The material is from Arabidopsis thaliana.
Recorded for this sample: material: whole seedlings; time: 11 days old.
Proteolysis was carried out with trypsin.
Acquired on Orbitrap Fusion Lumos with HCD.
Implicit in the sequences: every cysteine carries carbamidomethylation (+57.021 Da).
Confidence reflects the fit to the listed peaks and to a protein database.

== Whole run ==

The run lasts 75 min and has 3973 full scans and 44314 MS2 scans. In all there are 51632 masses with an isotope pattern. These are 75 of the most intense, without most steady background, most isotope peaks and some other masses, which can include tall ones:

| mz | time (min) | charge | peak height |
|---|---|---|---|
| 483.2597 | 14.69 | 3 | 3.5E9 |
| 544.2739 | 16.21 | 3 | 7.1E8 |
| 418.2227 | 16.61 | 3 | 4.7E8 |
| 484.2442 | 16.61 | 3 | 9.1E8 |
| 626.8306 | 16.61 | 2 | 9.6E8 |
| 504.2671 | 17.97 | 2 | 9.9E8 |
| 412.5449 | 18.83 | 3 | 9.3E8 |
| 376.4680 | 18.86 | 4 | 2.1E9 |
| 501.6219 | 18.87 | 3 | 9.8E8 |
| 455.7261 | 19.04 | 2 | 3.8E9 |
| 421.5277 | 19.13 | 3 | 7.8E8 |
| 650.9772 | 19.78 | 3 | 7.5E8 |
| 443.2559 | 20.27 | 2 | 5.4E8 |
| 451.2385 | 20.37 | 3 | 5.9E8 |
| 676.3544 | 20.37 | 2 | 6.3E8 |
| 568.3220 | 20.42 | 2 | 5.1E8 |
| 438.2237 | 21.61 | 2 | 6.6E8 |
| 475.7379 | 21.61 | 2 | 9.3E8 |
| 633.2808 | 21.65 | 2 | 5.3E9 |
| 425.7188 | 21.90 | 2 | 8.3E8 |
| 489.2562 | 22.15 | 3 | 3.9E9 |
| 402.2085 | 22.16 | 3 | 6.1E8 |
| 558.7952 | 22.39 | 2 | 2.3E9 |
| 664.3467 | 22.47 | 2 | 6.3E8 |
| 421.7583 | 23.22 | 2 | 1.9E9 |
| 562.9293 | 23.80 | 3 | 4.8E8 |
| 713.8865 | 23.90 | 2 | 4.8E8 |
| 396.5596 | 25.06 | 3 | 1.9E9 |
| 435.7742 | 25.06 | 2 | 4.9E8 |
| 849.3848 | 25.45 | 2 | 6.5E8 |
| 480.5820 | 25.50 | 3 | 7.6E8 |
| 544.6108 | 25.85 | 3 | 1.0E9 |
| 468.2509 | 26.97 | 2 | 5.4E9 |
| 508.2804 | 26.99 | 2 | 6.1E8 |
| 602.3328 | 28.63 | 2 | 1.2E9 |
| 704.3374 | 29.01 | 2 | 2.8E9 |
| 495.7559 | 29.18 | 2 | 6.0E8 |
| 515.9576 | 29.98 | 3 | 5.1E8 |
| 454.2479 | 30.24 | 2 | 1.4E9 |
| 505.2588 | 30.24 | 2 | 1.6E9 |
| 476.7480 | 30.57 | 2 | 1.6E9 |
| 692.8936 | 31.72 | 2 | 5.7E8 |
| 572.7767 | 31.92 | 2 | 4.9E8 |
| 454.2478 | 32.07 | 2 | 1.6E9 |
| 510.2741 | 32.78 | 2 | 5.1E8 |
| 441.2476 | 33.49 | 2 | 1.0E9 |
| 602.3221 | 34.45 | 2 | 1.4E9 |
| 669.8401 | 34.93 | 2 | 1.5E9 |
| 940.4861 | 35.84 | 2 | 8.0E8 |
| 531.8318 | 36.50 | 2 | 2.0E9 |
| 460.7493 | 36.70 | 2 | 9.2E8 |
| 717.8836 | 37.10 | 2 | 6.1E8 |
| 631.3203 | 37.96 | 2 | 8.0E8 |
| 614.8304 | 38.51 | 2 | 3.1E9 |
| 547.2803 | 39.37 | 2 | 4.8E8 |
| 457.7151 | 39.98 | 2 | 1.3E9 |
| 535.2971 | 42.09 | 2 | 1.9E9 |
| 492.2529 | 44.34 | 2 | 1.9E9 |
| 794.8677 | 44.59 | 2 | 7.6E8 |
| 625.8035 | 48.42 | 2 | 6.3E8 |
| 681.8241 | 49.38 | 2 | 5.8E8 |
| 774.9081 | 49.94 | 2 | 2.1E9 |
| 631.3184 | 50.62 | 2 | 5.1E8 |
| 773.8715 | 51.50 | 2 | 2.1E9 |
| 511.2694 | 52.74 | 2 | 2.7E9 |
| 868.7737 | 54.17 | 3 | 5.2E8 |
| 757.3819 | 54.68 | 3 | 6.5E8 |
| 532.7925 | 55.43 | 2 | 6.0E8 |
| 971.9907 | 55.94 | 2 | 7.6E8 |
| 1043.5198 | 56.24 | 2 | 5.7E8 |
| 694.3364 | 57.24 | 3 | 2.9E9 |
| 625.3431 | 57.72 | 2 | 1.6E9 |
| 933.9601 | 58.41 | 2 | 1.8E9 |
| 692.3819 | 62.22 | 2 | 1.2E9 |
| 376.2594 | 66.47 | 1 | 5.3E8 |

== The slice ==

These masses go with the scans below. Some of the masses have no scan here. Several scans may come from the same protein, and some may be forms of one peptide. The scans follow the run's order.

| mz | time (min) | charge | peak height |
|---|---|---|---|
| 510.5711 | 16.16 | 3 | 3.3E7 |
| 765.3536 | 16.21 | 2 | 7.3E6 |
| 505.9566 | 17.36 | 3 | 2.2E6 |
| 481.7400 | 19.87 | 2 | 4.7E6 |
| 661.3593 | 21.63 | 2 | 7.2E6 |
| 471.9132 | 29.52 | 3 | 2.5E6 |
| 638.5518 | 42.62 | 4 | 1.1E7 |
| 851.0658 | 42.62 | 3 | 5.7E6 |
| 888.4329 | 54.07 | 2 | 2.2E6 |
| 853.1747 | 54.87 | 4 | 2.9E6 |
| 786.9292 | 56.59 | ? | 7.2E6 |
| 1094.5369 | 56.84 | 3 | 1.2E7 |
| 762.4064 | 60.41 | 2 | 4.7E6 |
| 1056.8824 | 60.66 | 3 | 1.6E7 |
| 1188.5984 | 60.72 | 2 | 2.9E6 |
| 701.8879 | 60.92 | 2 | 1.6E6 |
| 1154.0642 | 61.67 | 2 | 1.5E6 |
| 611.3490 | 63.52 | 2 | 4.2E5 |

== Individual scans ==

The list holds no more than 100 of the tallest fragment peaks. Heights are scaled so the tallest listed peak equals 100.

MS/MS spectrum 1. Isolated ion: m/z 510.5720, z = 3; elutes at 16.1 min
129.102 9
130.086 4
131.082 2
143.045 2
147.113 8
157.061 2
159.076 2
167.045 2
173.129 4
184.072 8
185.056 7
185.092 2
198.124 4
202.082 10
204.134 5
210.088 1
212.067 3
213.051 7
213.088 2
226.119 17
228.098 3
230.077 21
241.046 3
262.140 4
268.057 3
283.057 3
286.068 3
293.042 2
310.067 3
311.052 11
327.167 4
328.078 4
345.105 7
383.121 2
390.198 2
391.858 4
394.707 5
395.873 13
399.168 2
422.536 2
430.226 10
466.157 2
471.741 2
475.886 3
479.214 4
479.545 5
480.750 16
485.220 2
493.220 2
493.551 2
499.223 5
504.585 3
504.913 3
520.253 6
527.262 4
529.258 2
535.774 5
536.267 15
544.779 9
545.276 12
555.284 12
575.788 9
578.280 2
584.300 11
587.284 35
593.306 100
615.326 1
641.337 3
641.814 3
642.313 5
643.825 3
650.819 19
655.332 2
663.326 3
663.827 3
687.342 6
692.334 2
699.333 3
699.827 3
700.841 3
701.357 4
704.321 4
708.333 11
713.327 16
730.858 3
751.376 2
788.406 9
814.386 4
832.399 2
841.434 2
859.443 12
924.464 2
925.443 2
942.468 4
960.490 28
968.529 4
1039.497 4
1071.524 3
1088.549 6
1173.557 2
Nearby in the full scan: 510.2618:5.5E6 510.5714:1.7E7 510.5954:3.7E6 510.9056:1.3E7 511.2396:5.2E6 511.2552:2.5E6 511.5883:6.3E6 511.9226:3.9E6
Top candidate: NDDPQTASRPWDK 0.99
Explained peaks: y10 2+ 593.306, y8 960.490, b2 230.077, y11 2+ 650.819, int. PQ 226.119, y8 2+ 480.750, y9-NH3 2+ 536.267, y10 3+ 395.873, y4 545.276, y7 859.443, y10-H2O 2+ 584.300, y12 2+ 708.333, y7 2+ 430.226, a2 202.082, y1-H2O 129.102, y9 2+ 544.779, y6 788.406, y1 147.113, b2-NH3 213.051, b3 345.105, y9 1088.549, y9-H2O 2+ 535.774, y6 2+ 394.707, b3-NH3 328.078, y4-H2O 527.262, y1-NH3 130.086, y2 262.140, int. PQT 327.167, int. PQ-CO 198.124, int. PQTASR 641.337, y9-NH3 1071.524, y11-H2O 2+ 641.814, y12-H2O 2+ 699.333, b2-H2O 212.067, int. DP-CO 185.092, y8-H2O 2+ 471.741, int. AS 159.076, int. DP 213.088, y7-H2O 841.434, int. AS-CO 131.082, b9 2+ 493.220, int. PWD 399.168

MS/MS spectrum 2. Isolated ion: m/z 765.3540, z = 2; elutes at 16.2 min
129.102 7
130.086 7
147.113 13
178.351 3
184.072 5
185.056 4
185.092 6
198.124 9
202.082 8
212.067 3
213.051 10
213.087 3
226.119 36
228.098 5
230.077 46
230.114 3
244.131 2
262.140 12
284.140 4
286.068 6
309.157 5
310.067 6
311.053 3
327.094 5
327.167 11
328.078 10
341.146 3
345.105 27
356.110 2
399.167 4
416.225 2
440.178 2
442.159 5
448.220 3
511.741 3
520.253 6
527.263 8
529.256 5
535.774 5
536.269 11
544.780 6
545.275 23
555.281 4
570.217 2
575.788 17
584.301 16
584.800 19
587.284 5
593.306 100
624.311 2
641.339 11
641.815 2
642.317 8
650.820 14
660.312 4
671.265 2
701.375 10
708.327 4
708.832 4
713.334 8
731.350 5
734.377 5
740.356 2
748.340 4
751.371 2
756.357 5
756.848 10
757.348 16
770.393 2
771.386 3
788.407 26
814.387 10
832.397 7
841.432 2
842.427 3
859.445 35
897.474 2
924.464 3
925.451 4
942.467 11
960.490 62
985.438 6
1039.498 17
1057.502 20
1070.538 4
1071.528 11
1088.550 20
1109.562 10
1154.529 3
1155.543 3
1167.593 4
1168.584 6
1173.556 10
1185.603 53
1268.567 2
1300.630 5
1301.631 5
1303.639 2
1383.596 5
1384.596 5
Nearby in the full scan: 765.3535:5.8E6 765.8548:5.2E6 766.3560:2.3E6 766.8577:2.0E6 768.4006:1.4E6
Same neutral mass as scan 1, in a different charge state and at about the same time. Recurring here: scan 1's y6, y7, y8, y9, y9 2+, y10 2+, y11 2+ and y12 2+.
Top candidate: NDDPQTASRPWDK 0.99
Explained peaks: y10 2+ 593.306, y8 960.490, y10 1185.603, b2 230.077, int. PQ 226.119, y7 859.445, b3 345.105, y6 788.407, y4 545.275, y9 1088.550, y10-H2O 2+ 13C 584.800, y10-H2O 2+ 584.301, precursor-NH3 2+ 13C 757.348, y11 2+ 650.820, y1 147.113, y2 262.140, int. PQT 327.167, int. PQTASR 641.339, y9-NH3 1071.528, y9-NH3 2+ 536.269, precursor-NH3 2+ 756.848, b2-NH3 213.051, b3-NH3 328.078, y5 701.375, int. PQ-CO 198.124, a2 202.082, y4-H2O 527.263, y1-H2O 129.102, y1-NH3 130.086, b9 985.438, y9 2+ 544.780, y10-NH3 1168.584, int. DP-CO 185.092, int. PQT-H2O 309.157, y11 13C 1301.631, b3-H2O 327.094, y11 1300.630, y9-H2O 2+ 535.774, b12 13C 1384.596, b12 1383.596, b4 442.159, y10-H2O 1167.593, y12 2+ 13C 708.832, y9-H2O 1070.538, y12 2+ 708.327, int. PW 284.140, int. PWD 399.167, y3 448.220, int. DPQ 341.146, int. DP 213.087, int. QT 230.114, y6-NH3 771.386, b2-H2O 212.067, int. TASR 416.225, b5 570.217, b6 671.265, y11-H2O 2+ 641.815, b11 1268.567, y7-H2O 841.432, y2-H2O 244.131, y6-H2O 770.393

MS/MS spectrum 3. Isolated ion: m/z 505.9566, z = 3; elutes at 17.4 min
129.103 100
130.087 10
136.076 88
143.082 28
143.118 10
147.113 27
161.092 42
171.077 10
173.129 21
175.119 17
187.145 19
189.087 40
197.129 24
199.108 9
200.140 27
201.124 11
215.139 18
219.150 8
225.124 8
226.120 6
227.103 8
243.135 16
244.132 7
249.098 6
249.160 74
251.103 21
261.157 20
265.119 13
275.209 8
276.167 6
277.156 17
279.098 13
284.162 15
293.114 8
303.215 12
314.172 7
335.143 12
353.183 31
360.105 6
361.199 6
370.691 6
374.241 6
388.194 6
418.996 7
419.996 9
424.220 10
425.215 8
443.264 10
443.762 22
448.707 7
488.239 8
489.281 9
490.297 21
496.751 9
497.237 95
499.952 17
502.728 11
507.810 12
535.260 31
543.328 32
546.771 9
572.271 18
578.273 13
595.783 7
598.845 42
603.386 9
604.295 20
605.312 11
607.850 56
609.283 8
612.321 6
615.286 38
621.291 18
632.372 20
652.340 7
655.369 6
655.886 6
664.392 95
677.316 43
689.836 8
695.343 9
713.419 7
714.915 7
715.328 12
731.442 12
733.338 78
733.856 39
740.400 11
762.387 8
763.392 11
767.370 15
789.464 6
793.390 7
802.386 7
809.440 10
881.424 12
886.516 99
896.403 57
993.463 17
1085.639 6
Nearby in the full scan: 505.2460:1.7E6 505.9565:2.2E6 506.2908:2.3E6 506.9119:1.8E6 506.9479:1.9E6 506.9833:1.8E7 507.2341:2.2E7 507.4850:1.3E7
Top candidate: STLEAKPWISQKK 0.99
Explained peaks: y1-H2O 129.103, y7 886.516, y11 2+ 664.392, y10 2+ 607.850, a2 161.092, y10-H2O 2+ 598.845, b2 189.087, y9 2+ 543.328, y1 147.113, y7 2+ 443.762, y4 490.297, precursor-H2O 3+ 499.952, b3-H2O 284.162, y8 2+ 507.810, b2-H2O 171.077, y11 3+ 443.264, y1-NH3 130.087, y5 603.386, y2 275.209, int. LEA 314.172, y12 2+ 714.915, y9 1085.639, y6 789.464, b11-H2O 2+ 612.321

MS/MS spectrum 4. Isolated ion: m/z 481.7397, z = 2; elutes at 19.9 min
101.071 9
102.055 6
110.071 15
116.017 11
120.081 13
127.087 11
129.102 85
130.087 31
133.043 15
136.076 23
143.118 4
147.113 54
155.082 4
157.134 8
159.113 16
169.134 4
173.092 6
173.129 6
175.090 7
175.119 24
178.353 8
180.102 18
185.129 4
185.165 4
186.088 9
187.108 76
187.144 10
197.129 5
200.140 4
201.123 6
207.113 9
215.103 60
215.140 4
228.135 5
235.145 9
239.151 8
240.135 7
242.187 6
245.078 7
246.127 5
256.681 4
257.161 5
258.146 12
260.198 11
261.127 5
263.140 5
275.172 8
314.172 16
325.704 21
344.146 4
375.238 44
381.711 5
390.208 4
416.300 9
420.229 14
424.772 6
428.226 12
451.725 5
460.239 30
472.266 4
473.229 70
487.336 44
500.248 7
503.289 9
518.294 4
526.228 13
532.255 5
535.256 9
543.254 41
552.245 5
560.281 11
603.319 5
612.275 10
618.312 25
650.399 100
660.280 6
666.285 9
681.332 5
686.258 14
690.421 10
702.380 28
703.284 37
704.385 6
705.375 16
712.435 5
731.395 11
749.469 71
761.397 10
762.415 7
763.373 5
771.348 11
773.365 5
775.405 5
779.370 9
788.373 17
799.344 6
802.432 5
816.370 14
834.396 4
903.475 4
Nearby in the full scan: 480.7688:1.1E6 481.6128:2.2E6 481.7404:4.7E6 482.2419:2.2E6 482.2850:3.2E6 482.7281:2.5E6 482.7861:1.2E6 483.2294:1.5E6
Top candidate: (+43.01)-RLDDCLK 0.85
Explained peaks: y1-H2O 129.102, precursor-NH3 2+ 473.229, y1 147.113, b4 543.254, b5 703.284, y1-NH3 130.087, a6 788.373, imm C(cam) 133.043, y3 420.229, b6 816.370, b5-NH3 686.258, b4-NH3 526.228, b3 428.226, y2 260.198, y4 535.256, b6-NH3 799.344, y2-H2O 242.187, y6 763.373, int. LDD 344.146

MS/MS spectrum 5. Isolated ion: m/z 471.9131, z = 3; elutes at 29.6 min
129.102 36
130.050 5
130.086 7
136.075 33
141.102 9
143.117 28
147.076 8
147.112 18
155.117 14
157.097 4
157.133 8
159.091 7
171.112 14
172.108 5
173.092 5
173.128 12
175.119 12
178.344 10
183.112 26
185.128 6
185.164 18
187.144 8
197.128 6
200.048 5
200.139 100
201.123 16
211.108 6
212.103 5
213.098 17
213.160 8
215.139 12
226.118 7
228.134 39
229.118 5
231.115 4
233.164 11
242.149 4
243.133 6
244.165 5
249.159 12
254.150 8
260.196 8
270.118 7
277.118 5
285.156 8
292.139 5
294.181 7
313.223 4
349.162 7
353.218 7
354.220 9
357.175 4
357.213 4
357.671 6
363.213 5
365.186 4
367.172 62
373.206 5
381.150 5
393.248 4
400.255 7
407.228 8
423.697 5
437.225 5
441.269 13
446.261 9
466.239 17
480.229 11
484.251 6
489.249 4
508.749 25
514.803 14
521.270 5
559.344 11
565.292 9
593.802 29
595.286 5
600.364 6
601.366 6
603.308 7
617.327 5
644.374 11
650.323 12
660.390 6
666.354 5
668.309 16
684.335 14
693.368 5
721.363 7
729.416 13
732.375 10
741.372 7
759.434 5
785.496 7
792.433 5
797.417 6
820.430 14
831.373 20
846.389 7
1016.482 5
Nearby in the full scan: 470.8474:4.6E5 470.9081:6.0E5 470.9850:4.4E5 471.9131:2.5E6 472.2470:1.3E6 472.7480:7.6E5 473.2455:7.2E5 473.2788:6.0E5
Top candidate: NIGLGLDQHVPGHG 0.99
Explained peaks: a2 200.139, y4 367.172, b2 228.134, y12 2+ 593.802, y10 2+ 508.749, y5 466.239, y2 213.098, y9 2+ 480.229, y11 2+ 565.292, b3 285.156, int. VPG 254.150, y4-H2O 349.162, y8 846.389, y3 270.118, y6 603.308, b2-NH3 211.108, y7-NH3 2+ 357.671, y10 1016.482, b7-NH3 666.354, y8 2+ 423.697, int. DQH 381.150, int. PGH 292.139, int. LDQ 357.175

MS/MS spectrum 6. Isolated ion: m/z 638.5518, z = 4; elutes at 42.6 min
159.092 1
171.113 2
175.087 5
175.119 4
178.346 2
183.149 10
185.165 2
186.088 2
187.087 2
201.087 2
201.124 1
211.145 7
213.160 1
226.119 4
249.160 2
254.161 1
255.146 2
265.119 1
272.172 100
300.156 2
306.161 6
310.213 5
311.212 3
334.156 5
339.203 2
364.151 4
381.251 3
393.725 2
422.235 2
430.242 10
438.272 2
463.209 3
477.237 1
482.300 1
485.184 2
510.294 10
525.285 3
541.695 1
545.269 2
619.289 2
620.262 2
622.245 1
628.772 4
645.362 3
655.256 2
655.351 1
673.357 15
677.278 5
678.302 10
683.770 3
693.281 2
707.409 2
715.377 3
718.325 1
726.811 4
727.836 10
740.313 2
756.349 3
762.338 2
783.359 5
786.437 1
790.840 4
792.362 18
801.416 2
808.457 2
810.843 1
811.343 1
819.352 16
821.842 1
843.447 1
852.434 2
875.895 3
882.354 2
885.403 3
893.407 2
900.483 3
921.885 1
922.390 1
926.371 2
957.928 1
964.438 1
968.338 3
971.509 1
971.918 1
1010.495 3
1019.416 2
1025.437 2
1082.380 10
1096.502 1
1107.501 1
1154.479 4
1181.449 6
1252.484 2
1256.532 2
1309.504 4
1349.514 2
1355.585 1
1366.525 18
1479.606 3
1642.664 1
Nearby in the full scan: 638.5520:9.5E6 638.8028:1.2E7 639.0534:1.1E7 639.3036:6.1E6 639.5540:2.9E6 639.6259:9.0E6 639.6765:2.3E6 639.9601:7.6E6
Top candidate: GAPIVAEYLGGAVNCDAHHMTDPR 0.99
Explained peaks: y2 272.172, y15 2+ 819.352, int. PIVAEY 673.357, int. PIVAE 510.294, y11 2+ 677.278, int. PIV 310.213, y1 175.119, y14 2+ 790.840, y12 2+ 726.811, int. AEY 364.151, b3 226.119, y6 756.349, y16 2+ 875.895, int. APIV 381.251, int. VAE 300.156, b5 438.272, b4 339.203, y2-NH3 255.146, b8 801.416, int. GGA 186.088, y7 893.407, int. HMTD 485.184, y5 619.289, y8 964.438, y15-NH3 2+ 13C 811.343, int. AEYL 477.237, y2-H2O 254.161, y15-NH3 2+ 810.843

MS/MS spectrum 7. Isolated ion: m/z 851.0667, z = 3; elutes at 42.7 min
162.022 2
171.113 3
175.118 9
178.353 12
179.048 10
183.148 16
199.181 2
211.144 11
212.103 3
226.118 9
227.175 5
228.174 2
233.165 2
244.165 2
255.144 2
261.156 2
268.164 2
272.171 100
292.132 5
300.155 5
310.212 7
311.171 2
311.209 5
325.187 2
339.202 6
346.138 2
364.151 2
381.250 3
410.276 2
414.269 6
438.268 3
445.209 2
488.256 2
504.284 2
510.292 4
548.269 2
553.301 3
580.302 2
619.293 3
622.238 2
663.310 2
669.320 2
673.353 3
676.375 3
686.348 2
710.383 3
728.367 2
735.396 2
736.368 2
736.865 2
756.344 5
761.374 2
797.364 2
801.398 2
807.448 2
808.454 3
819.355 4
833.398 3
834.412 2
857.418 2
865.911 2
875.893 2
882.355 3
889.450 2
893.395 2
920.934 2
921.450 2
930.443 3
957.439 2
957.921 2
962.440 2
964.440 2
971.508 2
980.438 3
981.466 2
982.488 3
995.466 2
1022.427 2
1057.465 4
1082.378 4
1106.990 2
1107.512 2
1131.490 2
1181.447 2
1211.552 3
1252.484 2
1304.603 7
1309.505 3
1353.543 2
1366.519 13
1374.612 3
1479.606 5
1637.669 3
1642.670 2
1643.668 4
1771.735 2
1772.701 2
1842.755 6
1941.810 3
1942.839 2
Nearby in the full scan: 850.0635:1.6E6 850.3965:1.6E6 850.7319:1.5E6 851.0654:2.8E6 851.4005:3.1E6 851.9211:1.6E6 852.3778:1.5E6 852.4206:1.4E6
The same neutral mass as scan 6, in a different charge state and at about the same time. Recurring here: that scan's y1, y2, y5, y6, y7, y8, y15 2+ and y16 2+.
Top candidate: GAPIVAEYLGGAVNCDAHHMTDPR 0.99
Explained peaks: y2 272.171, y1 175.118, b3 226.118, int. PIV 310.212, b4 339.202, int. VAE 300.155, a4 311.209, y6 756.344, y19 2+ 1057.465, y15 2+ 819.355, int. PIVAE 510.292, b5 438.268, y5 619.293, int. APIV 381.250, y15 1637.669, int. PIVAEY 673.353, a5 410.276, int. AEY 364.151, y8 964.440, y7 893.395, y11 1353.543, y16 2+ 875.893, b8 801.398, y20 2+ 1106.990, y17 2+ 957.439, int. AEY-H2O 346.138, b22-H2O 2+ 1131.490, y2-NH3 255.144, y4 488.256, b10 971.508

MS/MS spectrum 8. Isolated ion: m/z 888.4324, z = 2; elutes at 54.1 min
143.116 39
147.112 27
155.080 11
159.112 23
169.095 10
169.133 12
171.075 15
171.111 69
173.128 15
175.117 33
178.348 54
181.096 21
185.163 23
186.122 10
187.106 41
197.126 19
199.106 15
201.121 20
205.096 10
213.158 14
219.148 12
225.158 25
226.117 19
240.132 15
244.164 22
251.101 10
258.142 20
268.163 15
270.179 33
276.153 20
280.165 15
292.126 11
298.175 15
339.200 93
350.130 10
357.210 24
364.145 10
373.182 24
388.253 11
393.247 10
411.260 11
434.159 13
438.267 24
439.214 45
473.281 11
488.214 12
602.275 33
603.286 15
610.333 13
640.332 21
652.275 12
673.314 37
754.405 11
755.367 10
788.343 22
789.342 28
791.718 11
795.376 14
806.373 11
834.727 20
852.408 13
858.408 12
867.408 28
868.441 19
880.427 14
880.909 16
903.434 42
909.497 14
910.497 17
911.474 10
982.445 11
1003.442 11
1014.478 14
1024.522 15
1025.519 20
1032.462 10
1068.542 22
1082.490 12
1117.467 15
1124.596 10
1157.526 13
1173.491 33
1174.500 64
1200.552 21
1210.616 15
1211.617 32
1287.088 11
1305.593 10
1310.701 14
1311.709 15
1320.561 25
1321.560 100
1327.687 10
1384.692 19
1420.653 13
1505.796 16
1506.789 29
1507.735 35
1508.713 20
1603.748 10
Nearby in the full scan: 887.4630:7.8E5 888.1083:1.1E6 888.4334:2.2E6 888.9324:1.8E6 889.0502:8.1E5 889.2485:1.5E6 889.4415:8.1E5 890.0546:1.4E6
Top candidate: GLVSVFGNDVDAYYEK 0.99
Explained peaks: b4-H2O 339.200, b2 171.111, y3 439.214, a2 143.116, y5 673.314, y10 1173.491, y4 602.275, b3 270.179, y1 147.112, y11 1320.561, b4 357.210, b5-H2O 438.267, y6 788.343, y2 276.153, y2-H2O 258.142, y11-NH3 2+ 652.275, int. DAY 350.130

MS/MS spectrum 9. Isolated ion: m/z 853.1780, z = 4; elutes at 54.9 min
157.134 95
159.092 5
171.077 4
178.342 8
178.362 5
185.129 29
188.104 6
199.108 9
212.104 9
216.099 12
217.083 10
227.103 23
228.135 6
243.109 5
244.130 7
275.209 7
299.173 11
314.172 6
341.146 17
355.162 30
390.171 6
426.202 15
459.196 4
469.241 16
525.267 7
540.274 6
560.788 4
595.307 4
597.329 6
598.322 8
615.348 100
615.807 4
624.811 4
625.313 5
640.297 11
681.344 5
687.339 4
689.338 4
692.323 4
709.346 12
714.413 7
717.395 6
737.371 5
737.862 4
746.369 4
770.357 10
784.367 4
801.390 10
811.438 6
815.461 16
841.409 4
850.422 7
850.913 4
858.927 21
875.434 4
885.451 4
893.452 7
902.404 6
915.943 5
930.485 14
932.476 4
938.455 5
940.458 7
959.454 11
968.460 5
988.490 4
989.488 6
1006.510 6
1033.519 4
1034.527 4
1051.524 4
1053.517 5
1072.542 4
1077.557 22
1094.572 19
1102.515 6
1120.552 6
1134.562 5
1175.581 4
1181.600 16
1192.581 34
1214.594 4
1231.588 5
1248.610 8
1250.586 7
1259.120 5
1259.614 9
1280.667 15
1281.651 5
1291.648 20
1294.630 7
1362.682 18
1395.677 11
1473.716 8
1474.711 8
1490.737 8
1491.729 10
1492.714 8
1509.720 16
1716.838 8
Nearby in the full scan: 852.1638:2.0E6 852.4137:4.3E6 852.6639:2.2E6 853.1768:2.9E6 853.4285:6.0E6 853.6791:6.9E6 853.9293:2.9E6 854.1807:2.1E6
Top candidate: AINTGWLHPSINQFNPEQAVDFDTVPNEKK 0.99
Explained peaks: y5 615.348, a2 157.134, y10 1192.581, int. PEQ 355.162, b2 185.129, int. PE 227.103, b10 1077.557, y15 2+ 858.927, y11 1291.648, y12 1362.682, int. NPE 341.146, int. PNEK 469.241, y7 815.461, y8 930.485, int. NT 216.099, int. PEQAVD 640.297, b3 299.173, y14-H2O 2+ 801.390, y13 13C 1491.729, int. DT 217.083, int. PE-CO 199.108, int. NP 212.104, y22 2+ 13C 1259.614, y15 1716.838, y5-NH3 598.322, y13-NH3 13C 1474.711, y13 1490.737, y13-NH3 1473.716, y6 714.413, b8 893.452, y2 275.209, int. PEQAV 525.267, y22-NH3 2+ 1250.586, y15-NH3 2+ 850.422, int. IN 228.135, int. NT-CO 188.104, y17 2+ 989.488, int. PSINQ 540.274, y5-H2O 597.329, b22-H2O 2+ 1231.588, y18 2+ 1053.517, int. NQ 243.109, y22 2+ 1259.120, y13-NH3 2+ 737.371, imm W 159.092, y16 2+ 915.943, b6-H2O 625.313, y10-NH3 1175.581, b19-NH3 2+ 1051.524, int. NTGW 459.196

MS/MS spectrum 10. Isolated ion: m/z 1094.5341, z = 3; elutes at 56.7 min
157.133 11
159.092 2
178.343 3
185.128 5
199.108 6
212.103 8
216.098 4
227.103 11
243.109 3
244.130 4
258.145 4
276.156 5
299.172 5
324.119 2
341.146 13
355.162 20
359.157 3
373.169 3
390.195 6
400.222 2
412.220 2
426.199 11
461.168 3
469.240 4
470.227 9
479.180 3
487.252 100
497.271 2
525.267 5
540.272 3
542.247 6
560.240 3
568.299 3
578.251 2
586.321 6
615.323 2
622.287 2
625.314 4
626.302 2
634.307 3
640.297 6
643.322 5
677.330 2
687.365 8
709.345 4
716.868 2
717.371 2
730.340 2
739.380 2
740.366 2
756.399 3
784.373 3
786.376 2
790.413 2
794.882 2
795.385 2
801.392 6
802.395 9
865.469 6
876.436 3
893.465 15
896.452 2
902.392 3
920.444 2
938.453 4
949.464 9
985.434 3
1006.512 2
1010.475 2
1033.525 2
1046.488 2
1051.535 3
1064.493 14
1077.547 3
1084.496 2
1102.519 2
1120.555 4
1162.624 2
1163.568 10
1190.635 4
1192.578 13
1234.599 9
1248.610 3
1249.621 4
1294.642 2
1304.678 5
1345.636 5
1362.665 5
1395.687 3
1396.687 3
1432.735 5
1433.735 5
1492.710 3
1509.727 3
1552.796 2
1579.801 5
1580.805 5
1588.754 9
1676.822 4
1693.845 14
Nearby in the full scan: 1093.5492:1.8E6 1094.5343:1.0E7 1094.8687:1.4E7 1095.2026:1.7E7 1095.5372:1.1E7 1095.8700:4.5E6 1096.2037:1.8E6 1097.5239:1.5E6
Against scan 9, the neutral mass is about 128.10 Da lighter. Recurring here: that scan's b2, b3, b8 and b10. Moved by the same mass: that scan's y5 to 487.252 (y4 here), y6 to 586.321 (y5 here), y7 to 687.365 (y6 here), y8 to 802.395 (y7 here), y10 to 1064.493 (y9 here).
Top candidate: AINTGWLHPSINQFNPEQAVDFDTVPNEK 0.99
Explained peaks: y4 487.252, int. PEQ 355.162, b8 893.465, y9 1064.493, b15 1693.845, int. NPE 341.146, int. PE 227.103, a2 157.133, int. PEQA 426.199, y10 1163.568, y11 1234.599, y14 1588.754, y7 802.395, y4-NH3 470.227, y8 949.464, y6 687.365, int. NP 212.103, y5 586.321, int. PE-CO 199.108, int. PEQAVD 640.297, y3 390.195, a8 865.469, b12 1304.678, y2 276.156, b13 13C 1433.735, b14 13C 1580.805, b13 1432.735, int. PEQAV 525.267, b3 299.172, b14 1579.801, b6 643.322, b2 185.128, y12 1362.665, y12-NH3 1345.636, b15-NH3 1676.822, b11 1190.635, int. NT 216.098, b6-H2O 625.314, y2-H2O 258.145, y4 2+ 244.130, y4-H2O 469.240, b7 756.399, int. NQ 243.109, y3-NH3 373.169, b8-NH3 876.436, b10 1077.547, int. DFDT 479.180, y14 2+ 13C 795.385, b4 400.222, b7-NH3 739.380, b14 2+ 790.413, y14 2+ 794.882, b13 2+ 13C 717.371, imm W 159.092, b13 2+ 716.868, int. PSIN 412.220, y18 2+ 1046.488, a6 615.323

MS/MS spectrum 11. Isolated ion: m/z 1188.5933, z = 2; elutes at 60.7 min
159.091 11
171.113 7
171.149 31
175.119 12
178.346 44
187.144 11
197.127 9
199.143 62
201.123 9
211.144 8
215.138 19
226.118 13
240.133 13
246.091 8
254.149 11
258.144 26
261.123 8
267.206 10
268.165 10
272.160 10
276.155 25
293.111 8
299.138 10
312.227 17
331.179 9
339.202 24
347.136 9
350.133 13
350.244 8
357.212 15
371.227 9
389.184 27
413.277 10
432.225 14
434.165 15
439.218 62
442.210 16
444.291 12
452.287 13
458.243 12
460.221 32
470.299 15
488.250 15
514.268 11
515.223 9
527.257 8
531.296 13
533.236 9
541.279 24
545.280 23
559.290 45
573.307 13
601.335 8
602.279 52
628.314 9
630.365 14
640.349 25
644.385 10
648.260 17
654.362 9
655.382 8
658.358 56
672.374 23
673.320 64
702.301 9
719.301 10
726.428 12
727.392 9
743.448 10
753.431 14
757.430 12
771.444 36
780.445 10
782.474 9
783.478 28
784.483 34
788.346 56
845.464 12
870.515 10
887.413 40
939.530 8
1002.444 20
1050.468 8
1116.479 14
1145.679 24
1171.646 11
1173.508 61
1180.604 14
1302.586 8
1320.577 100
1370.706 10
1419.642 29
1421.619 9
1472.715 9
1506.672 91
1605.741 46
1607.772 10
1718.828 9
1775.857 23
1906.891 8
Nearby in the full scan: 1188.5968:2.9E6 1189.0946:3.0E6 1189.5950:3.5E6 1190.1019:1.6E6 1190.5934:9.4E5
Relative to scan 8, the neutral mass is about 600.32 Da heavier. Shared peaks include that scan's y2, y3, y4, y5, y6, y10 and y11. Moved by the same mass: that scan's b2 to 771.444 (b8 here), b3 to 870.515 (b9 here).
Top candidate: VVITGMGLVSVFGNDVDAYYEK 0.99
Explained peaks: y11 1320.577, y13 1506.672, y5 673.320, y3 439.218, b2 199.143, y10 1173.508, y6 788.346, b7 658.358, y4 602.279, y14 1605.741, y7 887.413, b8 771.444, a2 171.149, y12 1419.642, y2-H2O 258.144, y2 276.155, b7-H2O 640.349, y16 1775.857, y8 1002.444, int. IT 215.138, b3 312.227, b5 470.299, int. GLVS 357.212, int. FGND 434.165, y9 1116.479, a7 630.365, b8-H2O 753.431, int. DAY 350.133, b5-H2O 452.287, int. IT-CO 187.144, int. ITG-H2O 254.149, a8 743.448, int. ITG 272.160, b9 870.515, b4 413.277, int. TGMG 347.136, int. IT-H2O 197.127, int. VITG 371.227, y15 1718.828, b6 601.335, int. GMG 246.091, y17 1906.891, int. YE 293.111, b10-H2O 939.530, int. GL 171.113

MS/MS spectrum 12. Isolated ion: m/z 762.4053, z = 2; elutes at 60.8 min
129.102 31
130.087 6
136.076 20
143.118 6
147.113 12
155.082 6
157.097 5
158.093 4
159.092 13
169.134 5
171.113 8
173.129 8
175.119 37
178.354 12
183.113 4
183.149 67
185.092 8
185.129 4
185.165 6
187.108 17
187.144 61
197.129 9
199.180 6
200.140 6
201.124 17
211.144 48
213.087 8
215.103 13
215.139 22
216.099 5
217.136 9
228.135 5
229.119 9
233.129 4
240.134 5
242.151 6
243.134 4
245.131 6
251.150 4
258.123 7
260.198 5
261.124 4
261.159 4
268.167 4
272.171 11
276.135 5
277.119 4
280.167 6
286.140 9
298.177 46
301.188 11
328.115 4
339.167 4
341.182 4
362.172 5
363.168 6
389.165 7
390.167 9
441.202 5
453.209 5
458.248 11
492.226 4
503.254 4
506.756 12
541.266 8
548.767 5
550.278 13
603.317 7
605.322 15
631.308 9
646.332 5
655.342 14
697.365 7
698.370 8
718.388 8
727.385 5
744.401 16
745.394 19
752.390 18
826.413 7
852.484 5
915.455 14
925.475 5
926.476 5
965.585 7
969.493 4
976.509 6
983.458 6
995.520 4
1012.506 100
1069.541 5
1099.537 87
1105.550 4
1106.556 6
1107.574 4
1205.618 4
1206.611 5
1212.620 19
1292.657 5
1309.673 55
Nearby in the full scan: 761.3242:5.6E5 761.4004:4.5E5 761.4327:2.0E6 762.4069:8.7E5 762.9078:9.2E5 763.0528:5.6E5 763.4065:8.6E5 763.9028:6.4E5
Top candidate: TIPLSPYFFWPR 0.99
Explained peaks: y7 1012.506, y8 1099.537, int. IP-CO 183.149, a2 187.144, y10 1309.673, int. IP 211.144, int. PLS 298.177, y1 175.119, b2 215.139, imm Y 136.076, y9 1212.620, y5 752.390, int. LS 201.124, y4 605.322, y10 2+ 655.342, y6 915.455, imm W 159.092, y8 2+ 550.278, y7 2+ 506.756, y2 272.171, y3 458.248, b2-H2O 197.129, int. LS-CO 173.129, int. SP 185.092, y8-H2O 2+ 541.266, int. PLS-H2O 280.167, int. SP-CO 157.097, y10-H2O 2+ 646.332, y10-NH3 1292.657, int. PY 261.124, int. LS-H2O 183.113, int. PY-CO 233.129, y1-NH3 158.093

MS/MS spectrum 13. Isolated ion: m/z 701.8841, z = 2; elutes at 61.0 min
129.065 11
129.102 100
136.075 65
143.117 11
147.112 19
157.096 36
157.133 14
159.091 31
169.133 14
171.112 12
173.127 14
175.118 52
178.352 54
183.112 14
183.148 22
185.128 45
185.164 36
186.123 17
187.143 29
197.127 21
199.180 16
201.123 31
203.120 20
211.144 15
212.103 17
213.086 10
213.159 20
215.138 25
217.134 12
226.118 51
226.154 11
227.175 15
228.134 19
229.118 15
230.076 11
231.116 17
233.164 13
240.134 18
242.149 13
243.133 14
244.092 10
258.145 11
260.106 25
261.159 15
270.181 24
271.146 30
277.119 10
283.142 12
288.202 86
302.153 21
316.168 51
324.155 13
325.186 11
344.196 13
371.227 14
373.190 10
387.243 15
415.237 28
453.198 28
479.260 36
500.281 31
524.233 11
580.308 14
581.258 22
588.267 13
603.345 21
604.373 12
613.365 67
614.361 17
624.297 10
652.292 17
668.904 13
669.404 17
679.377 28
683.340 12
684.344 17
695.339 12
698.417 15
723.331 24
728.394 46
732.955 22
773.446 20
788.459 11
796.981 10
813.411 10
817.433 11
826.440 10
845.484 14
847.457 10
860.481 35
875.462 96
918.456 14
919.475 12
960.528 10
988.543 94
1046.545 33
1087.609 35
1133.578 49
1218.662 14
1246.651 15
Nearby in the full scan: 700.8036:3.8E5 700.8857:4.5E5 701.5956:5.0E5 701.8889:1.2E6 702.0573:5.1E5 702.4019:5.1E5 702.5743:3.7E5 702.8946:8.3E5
Top candidate: (+43.01)-LLSGESGISLIDR 0.85
Explained peaks: a1 129.102, y1 175.118, y11 1133.578, b1 157.096, y8 860.481, y10 1046.545, b2 270.181, y5 603.345, y7 773.446, y6-H2O 698.417, y12 1246.651

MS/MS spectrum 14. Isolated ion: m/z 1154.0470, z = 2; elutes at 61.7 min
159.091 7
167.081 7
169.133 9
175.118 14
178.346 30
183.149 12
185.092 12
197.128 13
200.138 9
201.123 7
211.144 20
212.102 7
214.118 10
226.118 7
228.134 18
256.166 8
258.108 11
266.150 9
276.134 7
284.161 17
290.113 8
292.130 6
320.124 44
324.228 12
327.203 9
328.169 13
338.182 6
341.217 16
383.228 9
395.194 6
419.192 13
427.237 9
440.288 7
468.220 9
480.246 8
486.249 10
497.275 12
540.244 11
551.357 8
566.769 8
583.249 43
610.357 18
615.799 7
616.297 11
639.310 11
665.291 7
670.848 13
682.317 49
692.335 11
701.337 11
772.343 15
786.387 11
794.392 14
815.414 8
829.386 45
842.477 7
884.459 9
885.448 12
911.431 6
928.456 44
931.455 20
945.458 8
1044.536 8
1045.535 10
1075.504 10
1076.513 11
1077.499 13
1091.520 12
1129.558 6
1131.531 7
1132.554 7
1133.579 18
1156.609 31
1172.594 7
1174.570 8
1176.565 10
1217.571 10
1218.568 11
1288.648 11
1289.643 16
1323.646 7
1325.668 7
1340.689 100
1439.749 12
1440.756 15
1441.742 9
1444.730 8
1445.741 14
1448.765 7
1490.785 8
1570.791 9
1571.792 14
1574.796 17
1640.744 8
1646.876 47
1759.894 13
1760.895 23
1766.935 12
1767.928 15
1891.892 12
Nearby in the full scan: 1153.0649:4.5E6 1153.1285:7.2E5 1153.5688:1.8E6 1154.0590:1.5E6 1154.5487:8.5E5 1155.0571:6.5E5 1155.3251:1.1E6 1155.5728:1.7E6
Top candidate: DGFVMGEGAGVLVMESLEHAMK 0.90
Explained peaks: b3 320.124, y15 1571.792, b4 419.192, y15 2+ 786.387, y9 13C 1076.513, y4 486.249, y9 1075.504, y7 815.414, y10 1174.570, a3 292.130

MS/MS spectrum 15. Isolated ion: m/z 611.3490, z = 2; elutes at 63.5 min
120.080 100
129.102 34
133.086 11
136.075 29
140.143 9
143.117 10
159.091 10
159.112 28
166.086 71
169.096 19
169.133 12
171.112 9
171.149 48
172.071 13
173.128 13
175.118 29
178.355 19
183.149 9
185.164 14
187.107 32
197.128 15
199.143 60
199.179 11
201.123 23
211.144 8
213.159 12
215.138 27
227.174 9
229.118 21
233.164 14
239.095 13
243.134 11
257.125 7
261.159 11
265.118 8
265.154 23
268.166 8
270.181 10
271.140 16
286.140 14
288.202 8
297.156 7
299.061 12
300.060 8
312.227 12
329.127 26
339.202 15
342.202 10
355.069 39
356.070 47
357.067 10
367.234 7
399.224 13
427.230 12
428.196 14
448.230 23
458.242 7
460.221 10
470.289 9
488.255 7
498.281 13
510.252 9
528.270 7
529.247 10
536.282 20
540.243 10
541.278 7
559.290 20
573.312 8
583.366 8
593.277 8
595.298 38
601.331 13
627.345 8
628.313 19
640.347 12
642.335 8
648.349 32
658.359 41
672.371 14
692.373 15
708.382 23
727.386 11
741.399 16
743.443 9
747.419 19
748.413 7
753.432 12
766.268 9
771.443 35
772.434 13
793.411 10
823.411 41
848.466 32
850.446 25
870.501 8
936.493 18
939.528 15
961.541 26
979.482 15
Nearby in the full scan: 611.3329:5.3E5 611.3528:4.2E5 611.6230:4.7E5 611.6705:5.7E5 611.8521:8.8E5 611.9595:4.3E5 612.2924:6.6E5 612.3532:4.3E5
Against scan 11, this peptide measures about 1154.49 Da lighter. Shared peaks include that scan's b2, b3, b5, b6, b7, b8 and b9. Moved by the same mass: that scan's y11 to 166.086 (y1 here), y12 to 265.154 (y2 here).
Top candidate: VVITGMGLVSVF 0.99
Explained peaks: imm F 120.080, y1 166.086, b2 199.143, a2 171.149, b7 658.359, b8 771.443, y2 265.154, b10-H2O 939.528, b6 601.331, b8-H2O 753.432, b7-H2O 640.347, b3 312.227, int. GLV 270.181, b5 470.289, a8 743.443, b9 870.501

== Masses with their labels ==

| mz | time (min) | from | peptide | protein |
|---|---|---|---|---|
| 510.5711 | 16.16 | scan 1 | NDDPQTASRPWDK | KAS1 |
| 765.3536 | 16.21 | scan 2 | NDDPQTASRPWDK | KAS1 |
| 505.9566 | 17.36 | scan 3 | STLEAKPWISQKK | At1g68590 |
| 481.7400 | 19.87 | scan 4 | (+43.01)-RLDDCLK | KAS1 |
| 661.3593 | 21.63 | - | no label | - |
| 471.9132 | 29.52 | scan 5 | NIGLGLDQHVPGHG | At1g68590 |
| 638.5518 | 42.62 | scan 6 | GAPIVAEYLGGAVNCDAHHMTDPR | KAS1 |
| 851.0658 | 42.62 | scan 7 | GAPIVAEYLGGAVNCDAHHMTDPR | KAS1 |
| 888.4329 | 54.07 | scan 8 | GLVSVFGNDVDAYYEK | KAS1 |
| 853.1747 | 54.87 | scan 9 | AINTGWLHPSINQFNPEQAVDFDTVPNEKK | KAS1 |
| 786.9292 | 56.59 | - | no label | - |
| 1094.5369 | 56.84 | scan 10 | AINTGWLHPSINQFNPEQAVDFDTVPNEK | KAS1 |
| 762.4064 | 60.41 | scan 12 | TIPLSPYFFWPR | At1g68590 |
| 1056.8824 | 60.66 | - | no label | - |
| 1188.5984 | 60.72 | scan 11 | VVITGMGLVSVFGNDVDAYYEK | KAS1 |
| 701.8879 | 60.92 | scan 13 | (+43.01)-LLSGESGISLIDR | KAS1 |
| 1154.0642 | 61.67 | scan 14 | DGFVMGEGAGVLVMESLEHAMK | KAS1 |
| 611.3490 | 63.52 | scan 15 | VVITGMGLVSVF | KAS1 |

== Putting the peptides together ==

- Scans 1, 2, 4, 6, 7, 8, 9, 10, 11, 13, 14 and 15: 10 peptides of 3-oxoacyl-[acyl-carrier-protein] synthase I, chloroplastic (KAS1, P52410). These scans cover residues 63-97, 127-133, 273-285, 288-309, 311-334 and 416-445 of its 473 residues.
- Scans 3, 5 and 12: 3 peptides of Small ribosomal subunit protein cS23z (At1g68590, Q9SX22). These scans cover residues 95-120 and 129-141 of its 166 residues.